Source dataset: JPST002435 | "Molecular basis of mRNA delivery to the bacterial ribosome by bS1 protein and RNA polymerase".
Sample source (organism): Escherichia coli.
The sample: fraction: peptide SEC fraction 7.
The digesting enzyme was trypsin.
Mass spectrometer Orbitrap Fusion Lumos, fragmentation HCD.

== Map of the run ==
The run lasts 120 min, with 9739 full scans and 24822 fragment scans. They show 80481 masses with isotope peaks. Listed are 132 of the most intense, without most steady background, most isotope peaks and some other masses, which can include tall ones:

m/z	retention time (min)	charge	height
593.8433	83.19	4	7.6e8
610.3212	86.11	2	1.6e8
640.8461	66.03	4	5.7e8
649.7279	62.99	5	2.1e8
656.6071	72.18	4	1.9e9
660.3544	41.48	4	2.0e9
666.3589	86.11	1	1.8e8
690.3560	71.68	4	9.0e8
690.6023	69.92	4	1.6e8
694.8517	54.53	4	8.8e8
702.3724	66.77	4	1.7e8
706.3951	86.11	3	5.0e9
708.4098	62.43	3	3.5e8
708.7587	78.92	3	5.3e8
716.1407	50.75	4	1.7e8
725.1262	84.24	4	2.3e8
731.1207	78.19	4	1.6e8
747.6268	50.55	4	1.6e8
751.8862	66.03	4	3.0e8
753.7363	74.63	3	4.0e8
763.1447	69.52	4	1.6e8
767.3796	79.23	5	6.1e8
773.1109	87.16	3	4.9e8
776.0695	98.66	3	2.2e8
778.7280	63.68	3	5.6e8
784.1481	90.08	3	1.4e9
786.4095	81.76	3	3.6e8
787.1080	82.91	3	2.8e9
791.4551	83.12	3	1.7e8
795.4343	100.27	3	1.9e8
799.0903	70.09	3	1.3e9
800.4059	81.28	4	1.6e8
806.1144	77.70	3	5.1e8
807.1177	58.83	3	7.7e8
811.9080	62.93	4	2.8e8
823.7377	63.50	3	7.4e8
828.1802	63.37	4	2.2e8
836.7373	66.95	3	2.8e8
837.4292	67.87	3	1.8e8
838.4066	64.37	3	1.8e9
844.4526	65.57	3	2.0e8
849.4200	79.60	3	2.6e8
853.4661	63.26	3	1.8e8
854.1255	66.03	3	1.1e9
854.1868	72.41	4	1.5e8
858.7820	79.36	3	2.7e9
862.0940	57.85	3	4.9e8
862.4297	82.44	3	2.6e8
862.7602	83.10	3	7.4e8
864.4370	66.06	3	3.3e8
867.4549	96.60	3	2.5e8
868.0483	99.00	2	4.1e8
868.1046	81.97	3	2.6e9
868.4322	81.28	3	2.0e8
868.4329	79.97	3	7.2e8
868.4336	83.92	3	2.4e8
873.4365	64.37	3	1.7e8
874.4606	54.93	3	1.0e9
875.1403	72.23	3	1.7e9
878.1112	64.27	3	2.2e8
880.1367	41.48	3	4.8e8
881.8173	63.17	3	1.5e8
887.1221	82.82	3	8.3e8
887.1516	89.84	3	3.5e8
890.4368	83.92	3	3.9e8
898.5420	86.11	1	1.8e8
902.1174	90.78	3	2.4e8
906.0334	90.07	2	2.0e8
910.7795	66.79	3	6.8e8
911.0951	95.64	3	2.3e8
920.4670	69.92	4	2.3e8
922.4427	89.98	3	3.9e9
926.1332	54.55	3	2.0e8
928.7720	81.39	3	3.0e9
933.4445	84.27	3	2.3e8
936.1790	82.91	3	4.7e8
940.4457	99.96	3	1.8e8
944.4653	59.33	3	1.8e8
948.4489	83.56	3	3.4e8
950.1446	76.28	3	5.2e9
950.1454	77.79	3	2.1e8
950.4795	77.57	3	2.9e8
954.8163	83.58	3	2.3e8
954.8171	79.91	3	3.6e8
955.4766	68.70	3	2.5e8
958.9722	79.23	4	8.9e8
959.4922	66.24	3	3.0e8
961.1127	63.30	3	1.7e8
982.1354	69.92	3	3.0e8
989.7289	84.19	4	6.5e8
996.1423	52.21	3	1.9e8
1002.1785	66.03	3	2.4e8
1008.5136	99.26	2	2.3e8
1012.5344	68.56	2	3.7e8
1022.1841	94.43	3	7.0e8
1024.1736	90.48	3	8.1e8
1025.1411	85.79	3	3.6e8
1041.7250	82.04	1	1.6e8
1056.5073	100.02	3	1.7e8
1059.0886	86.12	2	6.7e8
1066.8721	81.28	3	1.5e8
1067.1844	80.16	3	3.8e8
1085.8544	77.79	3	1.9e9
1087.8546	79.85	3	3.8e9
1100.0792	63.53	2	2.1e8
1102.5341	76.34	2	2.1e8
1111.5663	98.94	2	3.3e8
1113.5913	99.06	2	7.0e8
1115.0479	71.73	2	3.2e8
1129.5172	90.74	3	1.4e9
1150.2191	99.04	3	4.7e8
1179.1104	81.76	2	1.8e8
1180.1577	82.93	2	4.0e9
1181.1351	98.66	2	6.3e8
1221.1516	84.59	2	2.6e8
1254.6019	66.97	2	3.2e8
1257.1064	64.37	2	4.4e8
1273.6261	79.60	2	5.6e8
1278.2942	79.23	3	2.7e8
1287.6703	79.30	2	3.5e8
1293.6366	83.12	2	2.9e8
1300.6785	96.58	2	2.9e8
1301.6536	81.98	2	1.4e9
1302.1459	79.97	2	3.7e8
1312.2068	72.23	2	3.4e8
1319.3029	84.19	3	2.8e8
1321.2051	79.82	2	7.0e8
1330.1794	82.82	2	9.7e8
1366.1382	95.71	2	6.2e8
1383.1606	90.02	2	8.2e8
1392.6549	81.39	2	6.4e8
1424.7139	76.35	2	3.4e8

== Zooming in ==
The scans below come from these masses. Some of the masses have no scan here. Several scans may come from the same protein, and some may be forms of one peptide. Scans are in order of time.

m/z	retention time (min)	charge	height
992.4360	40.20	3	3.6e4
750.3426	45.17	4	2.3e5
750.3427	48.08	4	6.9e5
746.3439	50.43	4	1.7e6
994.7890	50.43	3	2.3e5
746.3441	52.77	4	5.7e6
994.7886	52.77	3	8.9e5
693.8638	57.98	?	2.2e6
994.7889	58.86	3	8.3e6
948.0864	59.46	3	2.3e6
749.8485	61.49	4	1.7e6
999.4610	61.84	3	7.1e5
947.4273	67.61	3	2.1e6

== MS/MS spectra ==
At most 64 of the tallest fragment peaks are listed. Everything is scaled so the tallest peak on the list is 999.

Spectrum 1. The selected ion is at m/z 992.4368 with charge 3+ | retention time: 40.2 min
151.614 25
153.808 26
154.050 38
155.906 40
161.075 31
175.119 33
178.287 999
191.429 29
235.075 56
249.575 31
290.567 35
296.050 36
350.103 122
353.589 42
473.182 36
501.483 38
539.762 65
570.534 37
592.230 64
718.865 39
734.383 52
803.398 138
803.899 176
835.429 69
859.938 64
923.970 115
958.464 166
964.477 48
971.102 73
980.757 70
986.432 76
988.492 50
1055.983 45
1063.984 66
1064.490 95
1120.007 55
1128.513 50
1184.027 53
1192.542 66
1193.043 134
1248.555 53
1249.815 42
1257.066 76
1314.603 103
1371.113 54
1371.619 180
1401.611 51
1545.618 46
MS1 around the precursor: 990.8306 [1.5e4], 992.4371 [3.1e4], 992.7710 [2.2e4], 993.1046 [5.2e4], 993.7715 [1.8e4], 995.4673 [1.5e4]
Peak assignments: 175.119 y1, 734.383 y6, 835.429 y7, 964.477 y8, 539.762 y9²⁺, 803.398 y13²⁺, 859.938 y14²⁺, 923.970 y15²⁺, 988.492 y16²⁺, 1063.984 y17²⁺, 1128.513 y18²⁺, 1192.542 y19²⁺, 1257.066 y20²⁺, 1371.113 y22²⁺, 235.075 b2, 350.103 b3, 592.230 b5, 1120.007 y18-NH3²⁺, 1184.027 y19-NH3²⁺, 1248.555 y20-NH3²⁺, 971.102 precursor-CH4SO³⁺, 986.432 precursor-H2O³⁺, 803.899 y13²⁺ 13C, 1064.490 y17²⁺ 13C, 1193.043 y19²⁺ 13C
Candidate sequences:
1. SM(ox)DLEQEC(triox)EQLREELNETNSETKR	high

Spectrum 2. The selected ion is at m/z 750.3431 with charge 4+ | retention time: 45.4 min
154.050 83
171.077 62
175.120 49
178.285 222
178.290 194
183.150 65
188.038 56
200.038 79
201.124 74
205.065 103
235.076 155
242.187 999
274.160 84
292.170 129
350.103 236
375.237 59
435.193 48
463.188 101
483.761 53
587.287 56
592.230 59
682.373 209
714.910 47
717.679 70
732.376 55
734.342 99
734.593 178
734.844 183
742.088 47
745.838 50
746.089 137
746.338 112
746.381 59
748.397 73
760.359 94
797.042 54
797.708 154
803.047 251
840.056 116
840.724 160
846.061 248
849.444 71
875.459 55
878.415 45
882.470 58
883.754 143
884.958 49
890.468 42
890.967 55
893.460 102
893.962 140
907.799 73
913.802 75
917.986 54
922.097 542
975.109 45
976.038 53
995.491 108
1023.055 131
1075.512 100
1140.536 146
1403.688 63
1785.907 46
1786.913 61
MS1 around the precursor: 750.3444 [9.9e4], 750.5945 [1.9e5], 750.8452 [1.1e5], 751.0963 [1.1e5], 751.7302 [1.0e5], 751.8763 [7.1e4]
Peak assignments: 175.120 y1, 748.397 y6, 849.444 y7, 995.491 y16²⁺, 1075.512 y17²⁺, 760.359 y18³⁺, 803.047 y19³⁺, 846.061 y20³⁺, 883.754 y21³⁺, 922.097 y22³⁺, 235.076 b2, 350.103 b3, 463.188 b4, 592.230 b5, 171.077 b2-CH4SO, 435.193 a4, 734.342 precursor-CH4SO⁴⁺, 745.838 precursor-H2O⁴⁺, 746.089 precursor-NH3⁴⁺, 734.593 precursor-CH4SO⁴⁺ 13C, 734.844 precursor-CH4SO⁴⁺ 13C2, 746.338 precursor-NH3⁴⁺ 13C
Candidate sequences:
1. SM(ox)DLEQEC(cam)EQLREELNETNSE(me)TKR	very low

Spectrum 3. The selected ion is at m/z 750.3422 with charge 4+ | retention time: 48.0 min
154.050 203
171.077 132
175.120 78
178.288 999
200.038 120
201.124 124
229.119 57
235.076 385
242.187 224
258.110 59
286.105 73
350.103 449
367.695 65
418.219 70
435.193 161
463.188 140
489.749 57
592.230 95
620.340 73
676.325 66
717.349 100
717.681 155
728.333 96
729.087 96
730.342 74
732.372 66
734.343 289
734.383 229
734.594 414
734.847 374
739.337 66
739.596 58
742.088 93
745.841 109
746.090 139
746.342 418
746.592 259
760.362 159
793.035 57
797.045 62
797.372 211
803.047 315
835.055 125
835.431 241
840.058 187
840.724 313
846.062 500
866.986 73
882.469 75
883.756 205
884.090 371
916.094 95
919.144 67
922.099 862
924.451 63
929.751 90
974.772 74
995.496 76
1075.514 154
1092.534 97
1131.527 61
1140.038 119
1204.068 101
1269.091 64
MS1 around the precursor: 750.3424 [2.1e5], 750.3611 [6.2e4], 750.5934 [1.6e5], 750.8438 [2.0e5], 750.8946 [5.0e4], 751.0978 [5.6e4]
Compared with scan 1, the neutral mass is about 23.05 Da heavier. Shared peaks include scan 1's b2, b3, b5, y1, y6 and y7. Shifted by that mass, divided by the ion's charge: that scan's y17²⁺ to 1075.514, y18²⁺ to 1140.038, y19²⁺ to 1204.068.
Peak assignments: 175.120 y1, 620.340 y5, 734.383 y6, 367.695 y6²⁺, 835.431 y7, 418.219 y7²⁺, 489.749 y8²⁺, 1092.534 y9, 995.496 y16²⁺, 1075.514 y17²⁺, 717.349 y17³⁺, 1140.038 y18²⁺, 760.362 y18³⁺, 1204.068 y19²⁺, 803.047 y19³⁺, 846.062 y20³⁺, 883.756 y21³⁺, 922.099 y22³⁺, 235.076 b2, 350.103 b3, 463.188 b4, 592.230 b5, 1131.527 y18-NH3²⁺, 171.077 b2-CH4SO, 286.105 b3-CH4SO, 435.193 a4, 734.343 precursor-CH4SO⁴⁺, 745.841 precursor-H2O⁴⁺, 746.090 precursor-NH3⁴⁺, 201.124 int(DL-CO), 229.119 int(DL), 258.110 int(EQ), 717.681 y17³⁺ 13C, 734.594 precursor-CH4SO⁴⁺ 13C, 734.847 precursor-CH4SO⁴⁺ 13C2, 746.342 precursor-NH3⁴⁺ 13C, 746.592 precursor-NH3⁴⁺ 13C2, 884.090 y21³⁺ 13C
Candidate sequences:
1. SM(ox)DLEQEC(cam)EQLREELNE(me)TNSETKR	high

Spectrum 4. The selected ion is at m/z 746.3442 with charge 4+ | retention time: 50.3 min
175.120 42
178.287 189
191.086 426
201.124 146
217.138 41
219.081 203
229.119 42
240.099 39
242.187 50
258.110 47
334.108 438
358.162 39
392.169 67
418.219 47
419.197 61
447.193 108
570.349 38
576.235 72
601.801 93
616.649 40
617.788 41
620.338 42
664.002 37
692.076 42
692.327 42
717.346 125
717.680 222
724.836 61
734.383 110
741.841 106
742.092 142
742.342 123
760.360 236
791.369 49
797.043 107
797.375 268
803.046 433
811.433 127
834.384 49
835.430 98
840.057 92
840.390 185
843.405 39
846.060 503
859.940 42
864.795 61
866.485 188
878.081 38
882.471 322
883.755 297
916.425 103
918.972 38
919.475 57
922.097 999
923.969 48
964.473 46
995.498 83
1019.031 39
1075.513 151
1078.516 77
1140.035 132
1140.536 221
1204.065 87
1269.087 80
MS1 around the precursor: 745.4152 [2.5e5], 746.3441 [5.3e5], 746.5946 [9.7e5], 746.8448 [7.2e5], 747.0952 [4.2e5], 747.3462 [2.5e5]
Relative to scan 3, this peptide measures about 15.99 Da lighter. Recurring here: that scan's y17³⁺, y18²⁺, y18³⁺, y19²⁺, y19³⁺, y20³⁺, y21³⁺ and y22³⁺. Shifted by that mass: that scan's b2 to 219.081, b3 to 334.108, b4 to 447.193, b5 to 576.235.
Peak assignments: 175.120 y1, 620.338 y5, 734.383 y6, 835.430 y7, 418.219 y7²⁺, 964.473 y8, 1078.516 y9, 859.940 y14²⁺, 923.969 y15²⁺, 995.498 y16²⁺, 664.002 y16³⁺, 1075.513 y17²⁺, 717.346 y17³⁺, 1140.035 y18²⁺, 760.360 y18³⁺, 1204.065 y19²⁺, 803.046 y19³⁺, 846.060 y20³⁺, 883.755 y21³⁺, 922.097 y22³⁺, 219.081 b2, 334.108 b3, 447.193 b4, 576.235 b5, 191.086 a2, 419.197 a4, 741.841 precursor-H2O⁴⁺, 742.092 precursor-NH3⁴⁺, 201.124 int(DL-CO), 229.119 int(DL), 240.099 int(EQ-H2O), 258.110 int(EQ), 358.162 int(DLE), 717.680 y17³⁺ 13C, 742.342 precursor-NH3⁴⁺ 13C, 1140.536 y18²⁺ 13C
Candidate sequences:
1. SMDLEQEC(cam)E(me)QLREELNETNSETKR	high

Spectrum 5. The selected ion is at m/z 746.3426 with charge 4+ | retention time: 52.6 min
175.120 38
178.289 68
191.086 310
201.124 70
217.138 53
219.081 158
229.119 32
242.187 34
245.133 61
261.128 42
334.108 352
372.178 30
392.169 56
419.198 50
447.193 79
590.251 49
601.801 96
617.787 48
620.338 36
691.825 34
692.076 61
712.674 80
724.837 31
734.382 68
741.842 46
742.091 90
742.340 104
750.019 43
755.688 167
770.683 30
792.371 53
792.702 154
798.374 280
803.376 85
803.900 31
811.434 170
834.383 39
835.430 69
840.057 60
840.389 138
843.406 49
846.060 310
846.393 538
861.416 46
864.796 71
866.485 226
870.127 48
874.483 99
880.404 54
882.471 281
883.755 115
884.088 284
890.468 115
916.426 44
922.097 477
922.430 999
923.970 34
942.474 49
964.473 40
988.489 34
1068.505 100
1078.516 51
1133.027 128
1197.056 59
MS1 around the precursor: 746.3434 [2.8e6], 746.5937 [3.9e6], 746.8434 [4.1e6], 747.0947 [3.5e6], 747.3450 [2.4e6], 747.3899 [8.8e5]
The same precursor as scan 4, but 2 min later. A modification may sit on another residue here, which would move the fragments between the two sites. Shared peaks include that scan's y6, y7, y8, y9, y15²⁺, y20³⁺, y21³⁺ and y22³⁺.
Peak assignments: 175.120 y1, 620.338 y5, 734.382 y6, 835.430 y7, 964.473 y8, 1078.516 y9, 923.970 y15²⁺, 988.489 y16²⁺, 1068.505 y17²⁺, 712.674 y17³⁺, 1133.027 y18²⁺, 755.688 y18³⁺, 1197.056 y19²⁺, 798.374 y19³⁺, 846.060 y20³⁺, 883.755 y21³⁺, 922.097 y22³⁺, 691.825 y22⁴⁺, 219.081 b2, 334.108 b3, 447.193 b4, 590.251 b5, 191.086 a2, 419.198 a4, 741.842 precursor-H2O⁴⁺, 742.091 precursor-NH3⁴⁺, 201.124 int(DL-CO), 229.119 int(DL), 372.178 int(DLE(me)), 692.076 y22⁴⁺ 13C, 742.340 precursor-NH3⁴⁺ 13C, 846.393 y20³⁺ 13C, 884.088 y21³⁺ 13C, 922.430 y22³⁺ 13C
Candidate sequences:
1. SMDLE(me)QEC(cam)EQLREELNETNSETKR	high

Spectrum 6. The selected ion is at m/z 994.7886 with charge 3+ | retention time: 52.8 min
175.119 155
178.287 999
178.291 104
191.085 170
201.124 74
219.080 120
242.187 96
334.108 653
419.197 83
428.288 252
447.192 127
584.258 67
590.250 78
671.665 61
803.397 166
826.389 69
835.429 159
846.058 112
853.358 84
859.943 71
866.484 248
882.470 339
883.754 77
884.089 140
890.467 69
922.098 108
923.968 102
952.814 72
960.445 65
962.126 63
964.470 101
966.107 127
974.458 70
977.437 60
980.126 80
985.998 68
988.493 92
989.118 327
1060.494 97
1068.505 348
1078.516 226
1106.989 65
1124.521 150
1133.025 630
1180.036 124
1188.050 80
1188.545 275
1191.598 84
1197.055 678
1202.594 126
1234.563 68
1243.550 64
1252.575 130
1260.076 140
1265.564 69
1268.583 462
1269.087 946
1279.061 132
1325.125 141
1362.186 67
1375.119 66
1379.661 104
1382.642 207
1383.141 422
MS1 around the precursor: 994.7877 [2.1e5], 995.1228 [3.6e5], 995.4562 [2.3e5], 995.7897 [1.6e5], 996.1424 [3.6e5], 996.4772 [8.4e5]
The same neutral mass as scan 5, in a different charge state and at about the same time. Recurring here: scan 5's y9, y15²⁺, y16²⁺, y17²⁺, y18²⁺, y19²⁺, y21³⁺ and y22³⁺.
Peak assignments: 175.119 y1, 835.429 y7, 964.470 y8, 1078.516 y9, 1191.598 y10, 803.397 y13²⁺, 859.943 y14²⁺, 923.968 y15²⁺, 988.493 y16²⁺, 1068.505 y17²⁺, 1133.025 y18²⁺, 1197.055 y19²⁺, 1268.583 y20²⁺, 1325.125 y21²⁺, 883.754 y21³⁺, 1382.642 y22²⁺, 922.098 y22³⁺, 219.080 b2, 334.108 b3, 447.192 b4, 590.250 b5, 1060.494 y9-H2O, 1124.521 y18-NH3²⁺, 1188.050 y19-H2O²⁺, 1188.545 y19-NH3²⁺, 1260.076 y20-NH3²⁺, 191.085 a2, 419.197 a4, 989.118 precursor-NH3³⁺, 884.089 y21³⁺ 13C, 1269.087 y20²⁺ 13C, 1383.141 y22²⁺ 13C
Candidate sequences:
1. SMDLE(me)QEC(cam)EQLREELNETNSETKR	high

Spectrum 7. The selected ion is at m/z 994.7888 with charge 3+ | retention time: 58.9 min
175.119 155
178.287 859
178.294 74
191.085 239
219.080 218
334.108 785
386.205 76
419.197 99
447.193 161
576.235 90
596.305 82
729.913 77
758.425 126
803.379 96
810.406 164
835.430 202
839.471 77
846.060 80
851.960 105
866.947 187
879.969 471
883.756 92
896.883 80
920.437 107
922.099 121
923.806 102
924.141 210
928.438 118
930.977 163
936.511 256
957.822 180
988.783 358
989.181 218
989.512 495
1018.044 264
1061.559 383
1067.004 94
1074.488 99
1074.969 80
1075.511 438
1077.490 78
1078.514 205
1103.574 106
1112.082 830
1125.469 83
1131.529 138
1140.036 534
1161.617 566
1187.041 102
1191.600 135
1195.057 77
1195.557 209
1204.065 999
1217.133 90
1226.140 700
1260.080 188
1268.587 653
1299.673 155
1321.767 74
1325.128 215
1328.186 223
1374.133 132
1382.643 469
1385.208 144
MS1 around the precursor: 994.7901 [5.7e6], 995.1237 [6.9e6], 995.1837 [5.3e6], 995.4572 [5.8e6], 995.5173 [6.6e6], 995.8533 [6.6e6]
Peak assignments: 175.119 y1, 835.430 y7, 1078.514 y9, 1191.600 y10, 596.305 y10²⁺, 810.406 y13²⁺, 866.947 y14²⁺, 930.977 y15²⁺, 1075.511 y17²⁺, 1140.036 y18²⁺, 1204.065 y19²⁺, 1268.587 y20²⁺, 1325.128 y21²⁺, 883.756 y21³⁺, 1382.643 y22²⁺, 922.099 y22³⁺, 219.080 b2, 334.108 b3, 447.193 b4, 576.235 b5, 1067.004 y17-NH3²⁺, 1131.529 y18-NH3²⁺, 1195.057 y19-H2O²⁺, 1195.557 y19-NH3²⁺, 1260.080 y20-NH3²⁺, 1374.133 y22-NH3²⁺, 191.085 a2, 419.197 a4, 988.783 precursor-H2O³⁺
Candidate sequences:
1. SMDLEQEC(cam)EQLRE(me)ELNETNSETKR	very low
2. SMDLEQEC(cam)EQLREE(me)LNETNSETKR	very low
3. SMDLEQEC(cam)EQLR(me)EELNETNSETKR	very low
The doubt is over which residue is modified.

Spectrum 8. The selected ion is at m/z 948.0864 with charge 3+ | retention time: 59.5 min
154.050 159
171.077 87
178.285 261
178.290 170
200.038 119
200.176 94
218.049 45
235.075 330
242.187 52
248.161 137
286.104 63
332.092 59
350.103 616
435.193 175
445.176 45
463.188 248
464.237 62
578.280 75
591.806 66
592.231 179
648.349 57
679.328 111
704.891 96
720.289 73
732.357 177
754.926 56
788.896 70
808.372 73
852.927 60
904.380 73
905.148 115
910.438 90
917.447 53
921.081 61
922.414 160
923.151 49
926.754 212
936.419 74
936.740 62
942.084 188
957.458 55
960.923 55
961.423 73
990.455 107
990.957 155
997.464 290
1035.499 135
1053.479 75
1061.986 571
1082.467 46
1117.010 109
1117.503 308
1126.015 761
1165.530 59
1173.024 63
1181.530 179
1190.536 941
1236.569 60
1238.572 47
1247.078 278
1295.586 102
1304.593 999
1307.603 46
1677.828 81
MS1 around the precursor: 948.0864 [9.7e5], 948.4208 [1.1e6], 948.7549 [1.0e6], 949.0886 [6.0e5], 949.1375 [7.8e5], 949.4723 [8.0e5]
Peak assignments: 248.161 y2, 464.237 y4, 578.280 y5, 679.328 y6, 808.372 y7, 922.414 y8, 1035.499 y9, 1307.603 y11, 732.357 y12²⁺, 788.896 y13²⁺, 852.927 y14²⁺, 917.447 y15²⁺, 997.464 y16²⁺, 1061.986 y17²⁺, 1126.015 y18²⁺, 1190.536 y19²⁺, 1247.078 y20²⁺, 1304.593 y21²⁺, 235.075 b2, 350.103 b3, 463.188 b4, 592.231 b5, 720.289 b6, 904.380 b14²⁺, 960.923 b15²⁺, 1082.467 b17²⁺, 1053.479 y17-NH3²⁺, 1117.010 y18-H2O²⁺, 1117.503 y18-NH3²⁺, 1181.530 y19-H2O²⁺, 1238.572 y20-NH3²⁺, 1295.586 y21-H2O²⁺, 171.077 b2-CH4SO, 286.104 b3-CH4SO, 332.092 b3-H2O, 445.176 b4-H2O, 435.193 a4, 926.754 precursor-CH4SO³⁺, 942.084 precursor-H2O³⁺, 961.423 b15²⁺ 13C
Candidate sequences:
1. SM(ox)DLEQEC(cam)EQLRE(me)ELNETNSETK	low
2. SM(ox)DLEQEC(cam)EQLREE(me)LNETNSETK	low
The doubt is over which residue is modified.

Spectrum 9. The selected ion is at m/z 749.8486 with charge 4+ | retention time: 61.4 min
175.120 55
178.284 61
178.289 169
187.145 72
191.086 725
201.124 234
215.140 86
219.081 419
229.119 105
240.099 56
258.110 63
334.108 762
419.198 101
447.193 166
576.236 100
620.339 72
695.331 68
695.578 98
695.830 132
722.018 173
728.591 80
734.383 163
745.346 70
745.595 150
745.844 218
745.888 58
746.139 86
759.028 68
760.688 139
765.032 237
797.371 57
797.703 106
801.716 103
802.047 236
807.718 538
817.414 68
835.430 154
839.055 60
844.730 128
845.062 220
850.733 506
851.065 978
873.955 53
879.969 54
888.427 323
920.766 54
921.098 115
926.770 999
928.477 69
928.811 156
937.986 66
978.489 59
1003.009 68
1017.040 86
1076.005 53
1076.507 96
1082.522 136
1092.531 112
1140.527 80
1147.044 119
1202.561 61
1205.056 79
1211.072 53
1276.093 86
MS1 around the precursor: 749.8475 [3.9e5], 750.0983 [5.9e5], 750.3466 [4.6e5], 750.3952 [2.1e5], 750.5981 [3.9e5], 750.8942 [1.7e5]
Peak assignments: 175.120 y1, 620.339 y5, 734.383 y6, 835.430 y7, 978.489 y8, 1092.531 y9, 817.414 y13²⁺, 873.955 y14²⁺, 937.986 y15²⁺, 1082.522 y17²⁺, 722.018 y17³⁺, 1147.044 y18²⁺, 765.032 y18³⁺, 1211.072 y19²⁺, 807.718 y19³⁺, 850.733 y20³⁺, 888.427 y21³⁺, 926.770 y22³⁺, 695.331 y22⁴⁺, 219.081 b2, 334.108 b3, 447.193 b4, 576.236 b5, 1202.561 y19-NH3²⁺, 191.086 a2, 419.198 a4, 745.346 precursor-H2O⁴⁺, 745.595 precursor-NH3⁴⁺, 201.124 int(DL-CO), 229.119 int(DL), 240.099 int(EQ-H2O), 258.110 int(EQ), 695.578 y22⁴⁺ 13C, 695.830 y22⁴⁺ 13C2, 745.844 precursor-NH3⁴⁺ 13C, 851.065 y20³⁺ 13C
Candidate sequences:
1. SMDLEQEC(cam)EQLRE(me)ELNE(me)TNSETKR	very low
2. SMDLEQEC(cam)EQLREE(me)LNE(me)TNSETKR	very low
3. SMDLEQEC(cam)EQLR(me)EELNE(me)TNSETKR	very low
The doubt is over which residue is modified.

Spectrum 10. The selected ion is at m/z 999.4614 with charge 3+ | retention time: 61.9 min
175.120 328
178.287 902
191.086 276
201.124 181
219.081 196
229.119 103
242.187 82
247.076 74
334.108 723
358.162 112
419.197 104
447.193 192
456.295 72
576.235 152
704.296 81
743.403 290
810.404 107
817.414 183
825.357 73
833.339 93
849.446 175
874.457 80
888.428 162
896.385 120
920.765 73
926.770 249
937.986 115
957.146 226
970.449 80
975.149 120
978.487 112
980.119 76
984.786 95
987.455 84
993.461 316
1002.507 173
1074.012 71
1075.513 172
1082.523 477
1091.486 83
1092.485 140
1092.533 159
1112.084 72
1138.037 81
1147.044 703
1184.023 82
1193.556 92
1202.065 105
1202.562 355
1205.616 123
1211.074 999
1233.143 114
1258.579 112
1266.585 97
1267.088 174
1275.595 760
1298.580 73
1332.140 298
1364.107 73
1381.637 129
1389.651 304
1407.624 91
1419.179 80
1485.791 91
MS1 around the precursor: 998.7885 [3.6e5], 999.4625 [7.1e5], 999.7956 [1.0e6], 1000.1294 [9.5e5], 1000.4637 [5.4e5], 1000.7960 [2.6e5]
Peak assignments: 175.120 y1, 849.446 y7, 978.487 y8, 1092.533 y9, 1205.616 y10, 817.414 y13²⁺, 937.986 y15²⁺, 1002.507 y16²⁺, 1082.523 y17²⁺, 1147.044 y18²⁺, 1211.074 y19²⁺, 1275.595 y20²⁺, 1332.140 y21²⁺, 888.428 y21³⁺, 1389.651 y22²⁺, 926.770 y22³⁺, 970.449 y23³⁺, 219.081 b2, 334.108 b3, 447.193 b4, 576.235 b5, 704.296 b6, 833.339 b7, 896.385 b14²⁺, 1075.513 y9-NH3, 1074.012 y17-NH3²⁺, 1138.037 y18-H2O²⁺, 1202.065 y19-H2O²⁺, 1202.562 y19-NH3²⁺, 1266.585 y20-H2O²⁺, 1267.088 y20-NH3²⁺, 191.086 a2, 419.197 a4, 993.461 precursor-H2O³⁺, 201.124 int(DL-CO), 229.119 int(DL), 247.076 int(MD), 358.162 int(DLE)
Candidate sequences:
1. SMDLEQEC(cam)EQLRE(me)ELNETNSE(me)TKR	very low
2. SMDLEQEC(cam)EQLREE(me)LNETNSE(me)TKR	very low
3. SMDLEQEC(cam)EQLR(me)EELNETNSE(me)TKR	very low
The doubt is over which residue is modified.

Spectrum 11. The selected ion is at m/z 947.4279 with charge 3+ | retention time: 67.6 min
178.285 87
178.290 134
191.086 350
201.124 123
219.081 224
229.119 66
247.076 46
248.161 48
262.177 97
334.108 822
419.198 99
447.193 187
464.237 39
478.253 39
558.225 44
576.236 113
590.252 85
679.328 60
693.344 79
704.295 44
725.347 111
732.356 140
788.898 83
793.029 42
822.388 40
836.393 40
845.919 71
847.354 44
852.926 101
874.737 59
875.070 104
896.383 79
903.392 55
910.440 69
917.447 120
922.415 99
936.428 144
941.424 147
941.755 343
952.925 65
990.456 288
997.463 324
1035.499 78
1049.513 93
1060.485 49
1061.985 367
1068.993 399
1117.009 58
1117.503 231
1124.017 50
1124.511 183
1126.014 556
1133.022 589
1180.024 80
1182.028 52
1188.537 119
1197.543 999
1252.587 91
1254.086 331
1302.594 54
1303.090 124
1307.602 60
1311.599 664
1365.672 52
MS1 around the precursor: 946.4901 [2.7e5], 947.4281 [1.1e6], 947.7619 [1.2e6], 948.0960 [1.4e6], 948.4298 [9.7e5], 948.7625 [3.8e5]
Peak assignments: 248.161 y2, 478.253 y4, 693.344 y6, 822.388 y7, 936.428 y8, 1049.513 y9, 1307.602 y11, 732.356 y12²⁺, 788.898 y13²⁺, 852.926 y14²⁺, 917.447 y15²⁺, 997.463 y16²⁺, 1068.993 y17²⁺, 1133.022 y18²⁺, 1197.543 y19²⁺, 1254.086 y20²⁺, 836.393 y20³⁺, 1311.599 y21²⁺, 874.737 y21³⁺, 219.081 b2, 334.108 b3, 447.193 b4, 576.236 b5, 704.295 b6, 847.354 b7, 896.383 b14²⁺, 952.925 b15²⁺, 1060.485 y17-NH3²⁺, 1124.017 y18-H2O²⁺, 1124.511 y18-NH3²⁺, 1188.537 y19-H2O²⁺, 1302.594 y21-H2O²⁺, 1303.090 y21-NH3²⁺, 558.225 b5-H2O, 191.086 a2, 419.198 a4, 941.424 precursor-H2O³⁺, 941.755 precursor-NH3³⁺, 201.124 int(DL-CO), 229.119 int(DL), 247.076 int(MD), 875.070 y21³⁺ 13C
Candidate sequences:
1. SMDLEQE(me)C(cam)EQLREELNETNSE(me)TK	low
2. SMDLEQE(me)C(cam)EQLREELNE(me)TNSETK	low
The doubt is over which residue is modified.

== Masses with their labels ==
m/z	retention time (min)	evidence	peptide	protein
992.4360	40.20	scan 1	SM(ox)DLEQEC(triox)EQLREELNETNSETKR	rpoC
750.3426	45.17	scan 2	SM(ox)DLEQEC(cam)EQLREELNETNSE(me)TKR (only a guess)	rpoC, if the peptide is right
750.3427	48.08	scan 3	SM(ox)DLEQEC(cam)EQLREELNE(me)TNSETKR	rpoC
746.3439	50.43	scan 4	SMDLEQEC(cam)E(me)QLREELNETNSETKR	rpoC
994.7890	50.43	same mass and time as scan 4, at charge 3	SMDLEQEC(cam)E(me)QLREELNETNSETKR	rpoC
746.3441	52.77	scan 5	SMDLE(me)QEC(cam)EQLREELNETNSETKR	rpoC
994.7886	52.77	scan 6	SMDLE(me)QEC(cam)EQLREELNETNSETKR	rpoC
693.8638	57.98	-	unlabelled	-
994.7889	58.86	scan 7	SMDLEQEC(cam)EQLRE(me)ELNETNSETKR (site uncertain)	rpoC
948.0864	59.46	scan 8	SM(ox)DLEQEC(cam)EQLRE(me)ELNETNSETK (site uncertain)	rpoC
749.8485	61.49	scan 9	SMDLEQEC(cam)EQLRE(me)ELNE(me)TNSETKR (site uncertain)	rpoC
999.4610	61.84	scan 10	SMDLEQEC(cam)EQLRE(me)ELNETNSE(me)TKR (only a guess)	rpoC, if the peptide is right
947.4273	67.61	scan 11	SMDLEQE(me)C(cam)EQLREELNETNSE(me)TK (site uncertain)	rpoC

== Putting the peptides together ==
- Scans 1, 3, 4, 5, 6, 7, 8, 9 and 11: 2 peptides of DNA-directed RNA polymerase subunit beta' (rpoC, P0A8T8). These scans cover residues 191-214 of its 1407 residues. Scans 2 and 10 may belong here too.